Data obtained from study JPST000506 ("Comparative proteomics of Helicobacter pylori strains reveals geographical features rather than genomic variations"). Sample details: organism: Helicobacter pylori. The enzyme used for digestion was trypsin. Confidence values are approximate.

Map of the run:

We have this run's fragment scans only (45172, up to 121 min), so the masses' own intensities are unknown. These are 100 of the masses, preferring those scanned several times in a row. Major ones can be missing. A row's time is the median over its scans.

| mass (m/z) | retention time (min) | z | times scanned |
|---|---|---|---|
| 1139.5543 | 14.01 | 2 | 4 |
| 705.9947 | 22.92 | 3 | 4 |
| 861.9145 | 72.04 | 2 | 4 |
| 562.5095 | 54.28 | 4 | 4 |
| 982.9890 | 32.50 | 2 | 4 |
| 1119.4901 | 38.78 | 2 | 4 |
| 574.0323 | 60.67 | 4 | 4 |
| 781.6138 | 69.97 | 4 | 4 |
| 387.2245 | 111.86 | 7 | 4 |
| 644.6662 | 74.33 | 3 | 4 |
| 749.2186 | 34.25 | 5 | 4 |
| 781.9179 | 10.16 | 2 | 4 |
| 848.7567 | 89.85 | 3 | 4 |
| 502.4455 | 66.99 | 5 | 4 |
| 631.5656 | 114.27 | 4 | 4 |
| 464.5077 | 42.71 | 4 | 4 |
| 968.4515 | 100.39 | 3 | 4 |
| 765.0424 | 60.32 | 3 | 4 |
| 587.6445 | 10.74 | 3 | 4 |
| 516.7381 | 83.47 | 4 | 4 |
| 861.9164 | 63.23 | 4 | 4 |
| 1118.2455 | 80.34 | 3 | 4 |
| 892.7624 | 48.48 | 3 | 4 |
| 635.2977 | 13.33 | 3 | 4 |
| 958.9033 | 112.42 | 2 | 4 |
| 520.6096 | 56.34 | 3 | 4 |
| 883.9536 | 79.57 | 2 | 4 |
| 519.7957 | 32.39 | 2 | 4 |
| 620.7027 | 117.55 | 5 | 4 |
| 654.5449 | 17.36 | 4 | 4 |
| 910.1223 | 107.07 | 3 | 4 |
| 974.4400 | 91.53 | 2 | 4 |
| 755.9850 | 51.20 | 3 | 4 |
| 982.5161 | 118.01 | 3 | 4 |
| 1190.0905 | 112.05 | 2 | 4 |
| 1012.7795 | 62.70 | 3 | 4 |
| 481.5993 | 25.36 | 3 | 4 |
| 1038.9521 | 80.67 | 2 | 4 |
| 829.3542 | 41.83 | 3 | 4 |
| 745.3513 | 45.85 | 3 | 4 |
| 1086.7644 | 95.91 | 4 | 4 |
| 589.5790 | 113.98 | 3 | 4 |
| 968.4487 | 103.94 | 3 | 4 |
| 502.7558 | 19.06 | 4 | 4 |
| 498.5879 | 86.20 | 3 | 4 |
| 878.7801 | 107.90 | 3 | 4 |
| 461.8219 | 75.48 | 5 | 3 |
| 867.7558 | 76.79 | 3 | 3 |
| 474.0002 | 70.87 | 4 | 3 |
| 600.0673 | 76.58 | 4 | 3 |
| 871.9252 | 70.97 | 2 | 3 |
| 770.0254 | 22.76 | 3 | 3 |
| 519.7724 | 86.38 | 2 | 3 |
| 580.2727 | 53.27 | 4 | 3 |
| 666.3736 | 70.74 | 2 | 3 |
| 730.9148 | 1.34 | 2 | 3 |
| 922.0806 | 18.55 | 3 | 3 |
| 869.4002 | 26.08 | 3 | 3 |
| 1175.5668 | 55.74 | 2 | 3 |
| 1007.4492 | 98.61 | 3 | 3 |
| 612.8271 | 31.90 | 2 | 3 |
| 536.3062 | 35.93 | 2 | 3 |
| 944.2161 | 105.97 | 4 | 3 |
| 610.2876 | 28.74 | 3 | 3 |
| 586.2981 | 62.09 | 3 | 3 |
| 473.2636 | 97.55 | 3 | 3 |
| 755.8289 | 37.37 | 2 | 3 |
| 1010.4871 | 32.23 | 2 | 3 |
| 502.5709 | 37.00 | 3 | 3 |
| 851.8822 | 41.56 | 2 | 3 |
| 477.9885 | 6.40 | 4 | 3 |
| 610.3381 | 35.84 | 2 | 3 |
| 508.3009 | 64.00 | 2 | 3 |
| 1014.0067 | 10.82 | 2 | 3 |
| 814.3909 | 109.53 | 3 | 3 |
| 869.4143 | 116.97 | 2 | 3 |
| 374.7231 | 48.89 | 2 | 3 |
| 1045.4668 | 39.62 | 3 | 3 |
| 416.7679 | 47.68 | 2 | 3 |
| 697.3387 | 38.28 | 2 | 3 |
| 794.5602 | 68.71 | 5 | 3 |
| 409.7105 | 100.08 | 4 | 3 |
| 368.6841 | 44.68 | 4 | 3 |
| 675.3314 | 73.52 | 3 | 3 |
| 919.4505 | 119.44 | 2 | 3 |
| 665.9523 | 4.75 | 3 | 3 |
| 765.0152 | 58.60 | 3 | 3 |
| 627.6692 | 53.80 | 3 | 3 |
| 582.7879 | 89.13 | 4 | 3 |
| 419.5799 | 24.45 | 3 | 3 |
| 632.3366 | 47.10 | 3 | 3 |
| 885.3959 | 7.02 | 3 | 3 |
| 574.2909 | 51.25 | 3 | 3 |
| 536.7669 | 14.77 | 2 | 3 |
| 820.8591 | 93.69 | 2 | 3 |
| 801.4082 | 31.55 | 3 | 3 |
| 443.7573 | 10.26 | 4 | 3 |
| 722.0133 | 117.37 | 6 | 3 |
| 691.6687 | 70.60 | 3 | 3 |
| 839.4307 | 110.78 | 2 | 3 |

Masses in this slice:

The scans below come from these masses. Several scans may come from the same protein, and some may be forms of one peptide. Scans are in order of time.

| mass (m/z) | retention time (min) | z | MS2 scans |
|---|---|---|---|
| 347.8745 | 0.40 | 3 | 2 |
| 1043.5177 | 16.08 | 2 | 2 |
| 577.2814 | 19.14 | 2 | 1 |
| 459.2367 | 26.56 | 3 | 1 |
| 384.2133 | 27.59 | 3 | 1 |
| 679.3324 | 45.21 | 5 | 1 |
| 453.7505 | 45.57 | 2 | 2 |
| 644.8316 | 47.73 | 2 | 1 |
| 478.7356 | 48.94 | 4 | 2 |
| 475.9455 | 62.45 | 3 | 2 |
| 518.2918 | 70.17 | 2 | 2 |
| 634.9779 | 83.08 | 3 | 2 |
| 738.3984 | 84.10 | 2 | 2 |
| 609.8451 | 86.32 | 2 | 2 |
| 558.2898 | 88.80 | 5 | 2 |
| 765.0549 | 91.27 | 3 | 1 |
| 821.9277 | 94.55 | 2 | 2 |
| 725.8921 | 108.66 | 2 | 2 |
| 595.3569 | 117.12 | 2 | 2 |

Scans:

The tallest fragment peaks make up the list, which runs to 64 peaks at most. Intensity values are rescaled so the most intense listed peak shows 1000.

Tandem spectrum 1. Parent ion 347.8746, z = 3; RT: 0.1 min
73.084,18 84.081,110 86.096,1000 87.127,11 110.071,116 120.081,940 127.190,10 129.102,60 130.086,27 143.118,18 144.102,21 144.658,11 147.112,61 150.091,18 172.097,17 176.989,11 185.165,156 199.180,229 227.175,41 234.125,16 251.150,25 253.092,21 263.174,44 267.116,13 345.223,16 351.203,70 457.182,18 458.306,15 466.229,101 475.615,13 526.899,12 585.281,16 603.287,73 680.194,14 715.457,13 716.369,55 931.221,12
Peaks accounted for:
147.11  y1
129.10  y1-H2O
130.09  y1-NH3
84.08  immonium K-NH3
86.10  immonium L/I
120.08  immonium F
First choice: KIQSFYKK (long shot)

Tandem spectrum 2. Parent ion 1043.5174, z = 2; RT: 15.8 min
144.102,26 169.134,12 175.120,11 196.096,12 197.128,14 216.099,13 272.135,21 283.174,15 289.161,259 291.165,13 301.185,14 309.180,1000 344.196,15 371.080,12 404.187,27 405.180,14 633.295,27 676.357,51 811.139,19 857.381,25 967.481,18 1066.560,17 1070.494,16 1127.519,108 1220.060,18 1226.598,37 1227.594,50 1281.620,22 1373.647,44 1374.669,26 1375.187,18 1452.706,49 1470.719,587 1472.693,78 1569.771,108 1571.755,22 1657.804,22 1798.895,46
Peaks accounted for:
175.12  y1
289.16  y2
404.19  y3
633.30  y6
857.38  y8
1070.49  y11
1127.52  y12
1226.60  y13
1373.65  y14
1472.69  y15
1569.77  y16
216.10  b3
272.14  y2-NH3
344.20  int(PVF)
1227.59  y13 13C
1374.67  y14 13C
First choice: AGSITSPVFVGGGVSHGATN[Deamidated]NR (near certain)

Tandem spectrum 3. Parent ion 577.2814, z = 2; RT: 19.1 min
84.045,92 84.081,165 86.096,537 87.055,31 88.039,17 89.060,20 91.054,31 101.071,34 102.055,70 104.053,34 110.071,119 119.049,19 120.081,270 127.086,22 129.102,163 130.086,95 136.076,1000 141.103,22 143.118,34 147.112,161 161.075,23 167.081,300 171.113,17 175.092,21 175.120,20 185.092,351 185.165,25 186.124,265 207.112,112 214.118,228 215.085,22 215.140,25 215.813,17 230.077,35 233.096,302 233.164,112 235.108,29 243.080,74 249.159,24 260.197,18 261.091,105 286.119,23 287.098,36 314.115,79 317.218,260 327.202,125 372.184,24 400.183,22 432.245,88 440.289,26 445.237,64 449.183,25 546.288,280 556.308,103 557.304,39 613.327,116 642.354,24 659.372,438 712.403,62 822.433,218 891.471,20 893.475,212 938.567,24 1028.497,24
Peaks accounted for:
147.11  y1
260.20  y2
317.22  y3
432.25  y4
546.29  y5
659.37  y6
822.43  y7
893.48  y8
261.09  b2
129.10  y1-H2O
130.09  y1-NH3
642.35  y6-NH3
243.08  b2-H2O
314.12  b3-H2O
102.06  a1
233.10  a2
143.12  int(GL-CO)
171.11  int(GL)
207.11  int(AY-CO)
230.08  int(ND)
235.11  int(AY)
287.10  int(NDG)
400.18  int(LNDG)
84.05  immonium E-H2O
84.08  immonium K-NH3
86.10  immonium L/I
87.06  immonium N
88.04  immonium D
104.05  immonium M
136.08  immonium Y
First choice: EMAYLNDGLK (near certain)

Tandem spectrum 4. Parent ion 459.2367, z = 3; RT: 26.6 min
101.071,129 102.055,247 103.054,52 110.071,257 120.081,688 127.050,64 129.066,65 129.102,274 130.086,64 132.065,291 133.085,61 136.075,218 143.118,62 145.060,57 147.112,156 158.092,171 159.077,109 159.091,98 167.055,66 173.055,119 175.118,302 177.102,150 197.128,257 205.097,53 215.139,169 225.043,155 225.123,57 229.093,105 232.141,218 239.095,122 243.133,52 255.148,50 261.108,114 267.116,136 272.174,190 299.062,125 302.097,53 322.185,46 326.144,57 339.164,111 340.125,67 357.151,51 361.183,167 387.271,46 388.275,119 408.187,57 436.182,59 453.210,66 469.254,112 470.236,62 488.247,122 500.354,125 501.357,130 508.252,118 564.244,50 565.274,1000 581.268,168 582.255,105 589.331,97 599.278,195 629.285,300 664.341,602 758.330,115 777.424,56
Peaks accounted for:
175.12  y1
232.14  y2
361.18  y3
508.25  y4
565.27  y5
664.34  y6
777.42  y7
243.13  b2
599.28  b5
158.09  y1-NH3
225.12  b2-H2O
339.16  b3-H2O
453.21  b4-H2O
581.27  b5-H2O
582.26  b5-NH3
102.06  a1
215.14  a2
177.10  int(GF-CO)
205.10  int(GF)
229.09  int(NN)
357.15  int(NNQ)
470.24  int(INNQ)
101.07  immonium Q
120.08  immonium F
First choice: EINNQIVGFEGR (near certain)

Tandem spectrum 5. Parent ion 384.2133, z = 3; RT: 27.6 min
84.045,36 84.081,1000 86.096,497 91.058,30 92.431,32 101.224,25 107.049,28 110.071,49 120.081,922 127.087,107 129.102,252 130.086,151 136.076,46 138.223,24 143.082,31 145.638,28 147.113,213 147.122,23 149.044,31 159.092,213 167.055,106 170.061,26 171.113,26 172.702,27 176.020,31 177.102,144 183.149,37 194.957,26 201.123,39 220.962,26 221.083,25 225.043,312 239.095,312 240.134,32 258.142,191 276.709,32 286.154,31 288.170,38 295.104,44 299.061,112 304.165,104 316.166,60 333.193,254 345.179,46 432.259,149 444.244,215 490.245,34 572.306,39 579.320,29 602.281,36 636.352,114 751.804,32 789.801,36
Peaks accounted for:
147.11  y1
333.19  y2
432.26  y3
579.32  y4
636.35  y5
258.14  b2
345.18  b3
444.24  b4
572.31  b6
129.10  y1-H2O
130.09  y1-NH3
316.17  y2-NH3
240.13  b2-H2O
171.11  int(VA)
286.15  int(VW)
304.17  int(GFV)
490.25  int(GFVW)
84.05  immonium E-H2O
84.08  immonium K-NH3
120.08  immonium F
159.09  immonium W
First choice: KESVAGFVWK (near certain)

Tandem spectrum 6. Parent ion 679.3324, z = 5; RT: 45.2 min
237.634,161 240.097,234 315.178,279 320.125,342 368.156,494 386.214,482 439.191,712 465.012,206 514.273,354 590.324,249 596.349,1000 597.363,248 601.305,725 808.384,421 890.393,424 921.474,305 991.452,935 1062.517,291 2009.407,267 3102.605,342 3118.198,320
Peaks accounted for: no ion series assigned
First choice: not identified

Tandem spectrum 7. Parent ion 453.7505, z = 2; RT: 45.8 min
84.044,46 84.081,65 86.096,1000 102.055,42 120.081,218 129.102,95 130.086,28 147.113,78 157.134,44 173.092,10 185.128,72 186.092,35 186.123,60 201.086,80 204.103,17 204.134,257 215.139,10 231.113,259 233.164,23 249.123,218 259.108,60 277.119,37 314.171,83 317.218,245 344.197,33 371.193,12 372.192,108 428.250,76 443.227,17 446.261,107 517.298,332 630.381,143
Peaks accounted for:
147.11  y1
204.13  y2
317.22  y3
446.26  y4
517.30  y5
630.38  y6
277.12  b2
129.10  y1-H2O
130.09  y1-NH3
186.12  y2-H2O
428.25  y4-H2O
259.11  b2-H2O
372.19  b3-H2O
443.23  b4-H2O
102.06  a1
249.12  a2
157.13  int(LA-CO)
173.09  int(AE-CO)
185.13  int(LA)
201.09  int(AE)
314.17  int(LAE)
371.19  int(AELG)
84.04  immonium E-H2O
84.08  immonium K-NH3
86.10  immonium L/I
120.08  immonium F
First choice: EFLAELGK (near certain)

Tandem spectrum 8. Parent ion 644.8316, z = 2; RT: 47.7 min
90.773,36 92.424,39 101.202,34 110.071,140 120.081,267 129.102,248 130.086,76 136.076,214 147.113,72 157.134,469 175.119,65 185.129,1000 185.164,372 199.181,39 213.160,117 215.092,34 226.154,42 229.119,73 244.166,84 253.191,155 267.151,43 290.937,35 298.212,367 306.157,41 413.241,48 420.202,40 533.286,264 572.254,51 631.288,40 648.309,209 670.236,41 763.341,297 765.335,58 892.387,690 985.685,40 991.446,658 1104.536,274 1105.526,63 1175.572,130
Peaks accounted for:
175.12  y1
306.16  y2
420.20  y3
533.29  y4
648.31  y5
763.34  y6
892.39  y7
991.45  y8
1104.54  y9
1175.57  y10
185.13  b2
298.21  b3
631.29  y5-NH3
157.13  a2
185.16  int(IV-CO)
213.16  int(IV)
229.12  int(VE)
413.24  int(AIVE)
1105.53  y9 13C
First choice: IAIVEDDINMR (near certain)

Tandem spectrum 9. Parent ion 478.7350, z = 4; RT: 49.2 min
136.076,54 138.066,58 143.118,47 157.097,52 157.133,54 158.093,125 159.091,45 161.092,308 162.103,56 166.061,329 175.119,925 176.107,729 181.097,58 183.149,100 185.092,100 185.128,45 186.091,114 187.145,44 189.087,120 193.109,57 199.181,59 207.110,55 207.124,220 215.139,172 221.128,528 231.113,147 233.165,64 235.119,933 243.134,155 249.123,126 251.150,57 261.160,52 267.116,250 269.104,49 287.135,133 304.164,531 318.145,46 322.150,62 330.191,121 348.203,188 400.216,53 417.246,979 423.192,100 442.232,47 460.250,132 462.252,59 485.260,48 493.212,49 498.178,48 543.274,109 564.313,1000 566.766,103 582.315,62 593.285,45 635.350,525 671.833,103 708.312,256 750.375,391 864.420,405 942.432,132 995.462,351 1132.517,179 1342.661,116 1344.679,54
Peaks accounted for:
175.12  y1
304.16  y2
417.25  y3
564.31  y4
635.35  y5
750.38  y6
864.42  y7
995.46  y8
1132.52  y9
566.77  y9²⁺
1342.66  y11
671.83  y11²⁺
249.12  b2
158.09  y1-NH3
287.14  y2-NH3
400.22  y3-NH3
231.11  b2-H2O
318.15  b3-H2O
221.13  a2
157.10  int(SP-CO)
161.09  int(TS-CO)
185.09  int(SP)
189.09  int(TS)
207.12  int(PH-CO)
215.14  int(LE-CO)
233.17  int(FL-CO)
235.12  int(PH)
243.13  int(LE)
251.15  int(LH)
261.16  int(FL)
269.10  int(HM)
322.15  int(SPH)
348.20  int(HPL)
423.19  int(TSPH)
485.26  int(HPLH)
498.18  int(HMND)
582.32  int(PHPLH)
593.29  int(PLHMN)
708.31  int(PLHMND)
First choice: FTSPHPLHMNDAFLER (near certain)

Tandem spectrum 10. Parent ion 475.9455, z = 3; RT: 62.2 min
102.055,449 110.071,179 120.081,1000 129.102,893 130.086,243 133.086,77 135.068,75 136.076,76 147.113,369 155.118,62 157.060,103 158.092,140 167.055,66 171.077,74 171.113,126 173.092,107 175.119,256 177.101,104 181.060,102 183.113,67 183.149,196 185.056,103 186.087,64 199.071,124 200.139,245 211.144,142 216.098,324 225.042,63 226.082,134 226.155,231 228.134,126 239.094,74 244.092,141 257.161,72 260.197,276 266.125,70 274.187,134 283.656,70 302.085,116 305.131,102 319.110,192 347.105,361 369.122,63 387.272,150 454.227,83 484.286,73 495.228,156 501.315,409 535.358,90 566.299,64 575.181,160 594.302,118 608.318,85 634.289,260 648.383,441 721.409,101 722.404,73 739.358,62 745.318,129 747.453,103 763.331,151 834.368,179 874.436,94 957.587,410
Peaks accounted for:
175.12  y1
274.19  y2
387.27  y3
501.32  y4
648.38  y5
747.45  y6
957.59  y8
244.09  b2
566.30  b5
158.09  y1-NH3
257.16  y2-NH3
484.29  y4-NH3
226.08  b2-H2O
216.10  a2
535.36  int(PKPLV)
102.06  immonium E
120.08  immonium F
First choice: NEPKPLVFNIVR (near certain)

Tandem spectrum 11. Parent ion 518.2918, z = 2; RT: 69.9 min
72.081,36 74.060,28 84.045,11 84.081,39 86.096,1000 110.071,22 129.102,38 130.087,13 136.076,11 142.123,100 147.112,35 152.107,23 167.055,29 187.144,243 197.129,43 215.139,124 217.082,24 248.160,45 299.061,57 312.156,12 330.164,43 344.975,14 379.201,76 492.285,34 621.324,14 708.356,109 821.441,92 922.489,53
Peaks accounted for:
147.11  y1
248.16  y2
379.20  y3
492.29  y4
621.32  y5
708.36  y6
821.44  y7
922.49  y8
215.14  b2
129.10  y1-H2O
130.09  y1-NH3
197.13  b2-H2O
187.14  a2
217.08  int(SE)
312.16  int(ISE-H2O)
330.16  int(ISE)
74.06  immonium T
84.05  immonium E-H2O
84.08  immonium K-NH3
86.10  immonium L/I
First choice: ITISEIMTK (near certain)

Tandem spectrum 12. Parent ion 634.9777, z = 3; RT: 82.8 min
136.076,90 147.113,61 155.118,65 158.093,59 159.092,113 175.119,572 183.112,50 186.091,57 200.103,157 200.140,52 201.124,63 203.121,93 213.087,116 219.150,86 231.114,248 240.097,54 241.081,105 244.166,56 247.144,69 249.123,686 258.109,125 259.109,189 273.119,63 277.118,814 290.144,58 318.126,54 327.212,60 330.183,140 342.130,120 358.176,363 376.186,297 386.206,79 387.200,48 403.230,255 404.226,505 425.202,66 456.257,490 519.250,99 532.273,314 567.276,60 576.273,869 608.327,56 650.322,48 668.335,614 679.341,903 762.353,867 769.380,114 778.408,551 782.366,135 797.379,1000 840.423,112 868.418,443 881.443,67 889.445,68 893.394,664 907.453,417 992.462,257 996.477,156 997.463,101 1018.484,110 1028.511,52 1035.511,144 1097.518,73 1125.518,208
Peaks accounted for: no ion series assigned
First choice: no confident match

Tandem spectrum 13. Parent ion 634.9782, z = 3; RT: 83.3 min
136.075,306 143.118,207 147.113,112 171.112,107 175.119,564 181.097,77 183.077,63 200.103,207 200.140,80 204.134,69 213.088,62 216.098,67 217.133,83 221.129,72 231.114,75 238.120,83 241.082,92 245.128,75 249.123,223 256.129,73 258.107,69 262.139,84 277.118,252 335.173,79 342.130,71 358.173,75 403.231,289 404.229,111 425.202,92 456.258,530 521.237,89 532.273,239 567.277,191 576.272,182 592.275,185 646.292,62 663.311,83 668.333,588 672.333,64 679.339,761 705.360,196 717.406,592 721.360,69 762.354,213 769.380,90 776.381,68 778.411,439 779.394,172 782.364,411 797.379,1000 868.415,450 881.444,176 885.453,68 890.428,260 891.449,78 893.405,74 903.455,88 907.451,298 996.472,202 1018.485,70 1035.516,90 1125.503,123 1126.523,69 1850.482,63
Peaks accounted for:
175.12  y1
403.23  y3
532.27  y4
679.34  y5
778.41  y6
907.45  y7
1035.52  y8
456.26  b3
668.33  b5
797.38  b6
868.42  b7
996.47  b8
1125.50  b9
890.43  y7-NH3
1018.49  y8-NH3
769.38  a6
200.10  int(AQ)
213.09  int(PD)
249.12  int(FE-CO)
258.11  int(QE)
277.12  int(FE)
342.13  int(EPD)
404.23  y3 13C
1126.52  b9 13C
First choice: [Carbamidomethyl]-RIEPDEAQEVFELDR (toss-up) / RIE[Carbamidomethyl]PDEAQEVFELDR (long shot)

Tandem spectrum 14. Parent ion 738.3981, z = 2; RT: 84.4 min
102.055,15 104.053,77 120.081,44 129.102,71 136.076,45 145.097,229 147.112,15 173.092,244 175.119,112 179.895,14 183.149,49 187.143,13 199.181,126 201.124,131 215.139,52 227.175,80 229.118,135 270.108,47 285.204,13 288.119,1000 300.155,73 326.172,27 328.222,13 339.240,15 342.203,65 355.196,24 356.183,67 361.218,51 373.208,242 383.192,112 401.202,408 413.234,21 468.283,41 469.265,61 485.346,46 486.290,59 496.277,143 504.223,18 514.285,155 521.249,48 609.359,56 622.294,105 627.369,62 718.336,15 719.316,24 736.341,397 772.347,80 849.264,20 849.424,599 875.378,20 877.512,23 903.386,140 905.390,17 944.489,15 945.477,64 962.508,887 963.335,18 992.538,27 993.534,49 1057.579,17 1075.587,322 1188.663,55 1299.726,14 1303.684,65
Peaks accounted for:
175.12  y1
361.22  y3
521.25  y4
622.29  y5
736.34  y6
849.42  y7
962.51  y8
1075.59  y9
1188.66  y10
1303.68  y11
173.09  b2
288.12  b3
401.20  b4
514.29  b5
627.37  b6
504.22  y4-NH3
718.34  y6-H2O
719.32  y6-NH3
944.49  y8-H2O
945.48  y8-NH3
1057.58  y9-H2O
270.11  b3-H2O
383.19  b4-H2O
496.28  b5-H2O
609.36  b6-H2O
145.10  a2
373.21  a4
486.29  a5
199.18  int(LI-CO)
201.12  int(DL-CO)
227.18  int(LI)
229.12  int(DL)
300.16  int(ADL)
342.20  int(DLI)
413.23  int(ADLI)
First choice: TADLILINTC[Carbamidomethyl]SVR (near certain)

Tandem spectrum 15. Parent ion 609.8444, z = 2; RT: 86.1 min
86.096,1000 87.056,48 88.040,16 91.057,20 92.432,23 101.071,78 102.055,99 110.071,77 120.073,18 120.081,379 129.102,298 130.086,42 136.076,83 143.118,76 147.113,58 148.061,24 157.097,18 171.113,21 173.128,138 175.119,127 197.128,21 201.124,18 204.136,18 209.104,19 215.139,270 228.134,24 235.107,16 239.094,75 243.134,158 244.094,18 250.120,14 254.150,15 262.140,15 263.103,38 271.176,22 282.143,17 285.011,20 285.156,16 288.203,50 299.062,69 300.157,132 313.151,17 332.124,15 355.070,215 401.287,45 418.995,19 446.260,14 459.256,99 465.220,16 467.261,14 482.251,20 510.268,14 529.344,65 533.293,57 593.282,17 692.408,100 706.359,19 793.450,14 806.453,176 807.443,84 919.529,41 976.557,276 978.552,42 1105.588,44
Peaks accounted for:
175.12  y1
288.20  y2
401.29  y3
529.34  y4
692.41  y5
806.45  y6
919.53  y7
976.56  y8
1105.59  y9
243.13  b2
300.16  b3
271.18  y2-NH3
282.14  b3-H2O
215.14  a2
143.12  int(GL-CO)
171.11  int(GL)
228.13  int(LN)
285.16  int(GLN)
86.10  immonium L/I
87.06  immonium N
101.07  immonium Q
102.06  immonium E
136.08  immonium Y
807.44  y6 13C
First choice: LEGLNYQILR (near certain)

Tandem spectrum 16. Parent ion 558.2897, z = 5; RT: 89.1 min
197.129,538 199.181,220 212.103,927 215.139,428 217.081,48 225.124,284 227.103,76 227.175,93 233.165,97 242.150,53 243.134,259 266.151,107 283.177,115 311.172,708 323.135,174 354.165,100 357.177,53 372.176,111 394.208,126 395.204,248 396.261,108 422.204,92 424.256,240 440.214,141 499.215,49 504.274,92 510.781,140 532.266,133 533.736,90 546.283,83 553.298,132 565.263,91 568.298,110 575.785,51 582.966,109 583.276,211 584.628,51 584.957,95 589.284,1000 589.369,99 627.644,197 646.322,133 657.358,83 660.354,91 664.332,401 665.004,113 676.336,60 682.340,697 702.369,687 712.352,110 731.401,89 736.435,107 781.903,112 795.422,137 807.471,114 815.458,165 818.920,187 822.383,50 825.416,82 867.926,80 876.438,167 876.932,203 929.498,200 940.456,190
Peaks accounted for:
395.20  y3
532.27  y4
589.28  y5
702.37  y6
815.46  y7
929.50  y8
818.92  y14²⁺
546.28  y14³⁺
876.44  y15²⁺
584.63  y15³⁺
940.46  y17²⁺
665.00  y18³⁺
243.13  b2
372.18  b3
583.28  b5
682.34  b6
795.42  b7
781.90  y13-NH3²⁺
867.93  y15-NH3²⁺
225.12  b2-H2O
354.17  b3-H2O
565.26  b5-H2O
664.33  b6-H2O
215.14  a2
199.18  int(IL-CO)
212.10  int(PN)
227.10  int(EP)
227.18  int(IL)
242.15  int(LGA)
311.17  int(PNV)
357.18  int(ENI)
424.26  int(PNVI)
440.21  int(EPNV)
584.96  y15³⁺ 13C
876.93  y15²⁺ 13C
First choice: ELEPNVILGAN[Deamidated]GIDRHENIIGHGYR (near certain)

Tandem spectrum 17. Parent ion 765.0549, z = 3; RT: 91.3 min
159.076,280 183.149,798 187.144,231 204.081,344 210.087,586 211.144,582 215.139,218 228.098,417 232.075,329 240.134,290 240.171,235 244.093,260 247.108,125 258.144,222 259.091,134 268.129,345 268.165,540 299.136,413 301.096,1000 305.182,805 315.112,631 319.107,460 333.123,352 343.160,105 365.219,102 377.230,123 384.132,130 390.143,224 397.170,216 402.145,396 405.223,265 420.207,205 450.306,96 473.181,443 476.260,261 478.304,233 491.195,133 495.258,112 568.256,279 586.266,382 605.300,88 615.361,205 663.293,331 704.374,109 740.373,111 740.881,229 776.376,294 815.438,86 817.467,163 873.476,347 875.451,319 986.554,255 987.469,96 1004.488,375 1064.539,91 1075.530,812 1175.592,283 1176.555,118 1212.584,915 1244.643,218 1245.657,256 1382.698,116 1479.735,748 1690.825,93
Peaks accounted for:
305.18  y3
420.21  y4
663.29  y6
776.38  y7
875.45  y8
1004.49  y9
1075.53  y10
1212.58  y11
1382.70  y13
1479.74  y14
740.37  y14²⁺
159.08  b2
319.11  b3
390.14  b4
491.20  b5
987.47  y9-NH3
301.10  b3-H2O
473.18  b5-H2O
586.27  b6-H2O
183.15  int(LP-CO)
187.14  int(TL-CO)
204.08  int(C[Carbamidomethyl]A-CO)
211.14  int(LP)
215.14  int(TL)
232.08  int(C[Carbamidomethyl]A)
244.09  int(NE)
268.17  int(LPG)
315.11  int(C[Carbamidomethyl]AT-H2O)
333.12  int(C[Carbamidomethyl]AT)
365.22  int(PLPG)
405.22  int(PGIH)
476.26  int(PGIHA)
478.30  int(PLPGI)
605.30  int(PGIHAE)
615.36  int(PLPGIH)
First choice: ASC[Carbamidomethyl]ATLPLPGIHAEVLNEDGTK (near certain)

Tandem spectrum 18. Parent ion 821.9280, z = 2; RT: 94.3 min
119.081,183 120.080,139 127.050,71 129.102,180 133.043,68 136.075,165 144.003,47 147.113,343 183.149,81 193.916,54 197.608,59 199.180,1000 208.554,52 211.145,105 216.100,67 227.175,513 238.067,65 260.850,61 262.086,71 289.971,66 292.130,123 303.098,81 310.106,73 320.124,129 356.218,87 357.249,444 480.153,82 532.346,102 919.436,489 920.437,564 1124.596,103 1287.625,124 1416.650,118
Peaks accounted for:
147.11  y1
357.25  y3
1287.63  y10
227.18  b2
356.22  b3
129.10  y1-H2O
199.18  a2
183.15  int(PL-CO)
211.15  int(PL)
216.10  int(SQ)
120.08  immonium F
136.08  immonium Y
First choice: LIEYSQQNFYPLK (very likely)

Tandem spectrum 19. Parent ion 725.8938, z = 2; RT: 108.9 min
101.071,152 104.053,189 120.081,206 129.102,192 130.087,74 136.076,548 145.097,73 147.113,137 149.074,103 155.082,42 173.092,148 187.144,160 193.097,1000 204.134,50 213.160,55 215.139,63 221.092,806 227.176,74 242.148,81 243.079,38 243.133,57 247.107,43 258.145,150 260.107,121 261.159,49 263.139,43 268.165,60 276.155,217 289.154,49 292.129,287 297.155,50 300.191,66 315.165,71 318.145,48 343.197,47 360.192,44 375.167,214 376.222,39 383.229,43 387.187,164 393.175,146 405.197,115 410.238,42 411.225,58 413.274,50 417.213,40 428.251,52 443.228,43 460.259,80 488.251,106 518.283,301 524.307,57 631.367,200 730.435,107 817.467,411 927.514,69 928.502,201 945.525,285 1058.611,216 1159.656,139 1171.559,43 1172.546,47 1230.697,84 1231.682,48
Peaks accounted for:
147.11  y1
276.16  y2
405.20  y3
518.28  y4
631.37  y5
730.44  y6
817.47  y7
945.53  y8
1058.61  y9
1159.66  y10
1230.70  y11
221.09  b2
292.13  b3
393.18  b4
129.10  y1-H2O
130.09  y1-NH3
258.15  y2-H2O
387.19  y3-H2O
927.51  y8-H2O
928.50  y8-NH3
375.17  b4-H2O
488.25  b5-H2O
193.10  a2
145.10  int(AT-CO)
155.08  int(AT-H2O)
173.09  int(AT)
187.14  int(TL-CO)
213.16  int(VI)
215.14  int(TL)
227.18  int(IL)
242.15  int(LQ)
243.13  int(LE)
297.16  int(QSV-H2O)
300.19  int(SVI)
315.17  int(QSV)
343.20  int(TLQ)
413.27  int(SVIL)
428.25  int(LQSV)
101.07  immonium Q
136.08  immonium Y
1231.68  y11 13C
First choice: GYATLQSVILEEK (near certain)

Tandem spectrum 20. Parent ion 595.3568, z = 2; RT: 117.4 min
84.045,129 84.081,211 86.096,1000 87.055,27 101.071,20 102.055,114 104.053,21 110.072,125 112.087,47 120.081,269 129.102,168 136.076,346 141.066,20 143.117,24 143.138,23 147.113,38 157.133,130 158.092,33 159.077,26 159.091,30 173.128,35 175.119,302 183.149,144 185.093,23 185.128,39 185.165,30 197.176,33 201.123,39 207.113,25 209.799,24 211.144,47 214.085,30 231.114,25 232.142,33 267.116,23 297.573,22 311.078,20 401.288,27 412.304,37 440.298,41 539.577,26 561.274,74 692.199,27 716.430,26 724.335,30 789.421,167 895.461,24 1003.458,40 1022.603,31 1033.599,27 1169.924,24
Peaks accounted for:
175.12  y1
401.29  y3
1033.60  y8
789.42  b6
158.09  y1-NH3
84.05  immonium E-H2O
86.10  immonium L/I
87.06  immonium N
102.06  immonium E
112.09  immonium R-NH3
136.08  immonium Y
First choice: RYNLLEILR (very likely)

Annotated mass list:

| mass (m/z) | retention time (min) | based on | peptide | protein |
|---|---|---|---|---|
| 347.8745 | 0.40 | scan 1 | KIQSFYKK (only a guess) | a variant or close relative of Exonuclease (A0AAE5NZJ4), if the peptide is right |
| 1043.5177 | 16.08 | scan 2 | AGSITSPVFVGGGVSHGATN[Deamidated]NR | a variant or close relative of rplD |
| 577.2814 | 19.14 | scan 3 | EMAYLNDGLK | gyrB |
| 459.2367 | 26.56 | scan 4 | EINNQIVGFEGR | a variant or close relative of miaB |
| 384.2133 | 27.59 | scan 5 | KESVAGFVWK | DNA 3'-5' helicase (A0A6F8EMZ7) |
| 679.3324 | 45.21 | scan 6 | not assigned | - |
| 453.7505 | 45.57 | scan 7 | EFLAELGK | infB |
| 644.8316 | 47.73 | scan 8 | IAIVEDDINMR | flgR |
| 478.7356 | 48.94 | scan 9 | FTSPHPLHMNDAFLER | a variant or close relative of miaB |
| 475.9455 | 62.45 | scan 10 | NEPKPLVFNIVR | a variant or close relative of PDZ domain-containing protein (A0A7K1NZ75) |
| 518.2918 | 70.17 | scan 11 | ITISEIMTK | a variant or close relative of PDZ domain-containing protein (A0A7K1NZ75) |
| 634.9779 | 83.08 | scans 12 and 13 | [Carbamidomethyl]-RIEPDEAQEVFELDR (uncertain) | a variant or close relative of frdB, if the peptide is right |
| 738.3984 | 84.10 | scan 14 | TADLILINTC[Carbamidomethyl]SVR | miaB |
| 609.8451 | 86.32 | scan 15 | LEGLNYQILR | gyrB |
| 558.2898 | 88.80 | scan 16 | ELEPNVILGAN[Deamidated]GIDRHENIIGHGYR | mqo |
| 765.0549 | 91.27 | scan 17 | ASC[Carbamidomethyl]ATLPLPGIHAEVLNEDGTK | acsA |
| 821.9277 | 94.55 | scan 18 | LIEYSQQNFYPLK | Uncharacterized protein (A0A438ZMD8) |
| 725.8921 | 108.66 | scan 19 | GYATLQSVILEEK | Lipoprotein (A0A7K1NZ19) |
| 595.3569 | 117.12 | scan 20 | RYNLLEILR | gyrB |

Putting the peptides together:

- Scans 3, 15 and 20: 3 peptides of DNA gyrase subunit B (gyrB, P55992). These scans cover residues 193-202, 591-599 and 623-632 of its 773 residues.
- Scans 4, 9 and 14: 3 peptides of tRNA-2-methylthio-N(6)-dimethylallyladenosine synthase (miaB, P56131) or of its close relatives.
- Scans 10 and 11: 2 peptides of PDZ domain-containing protein (F7218_02155, A0A7K1NZ75) or of its close relatives.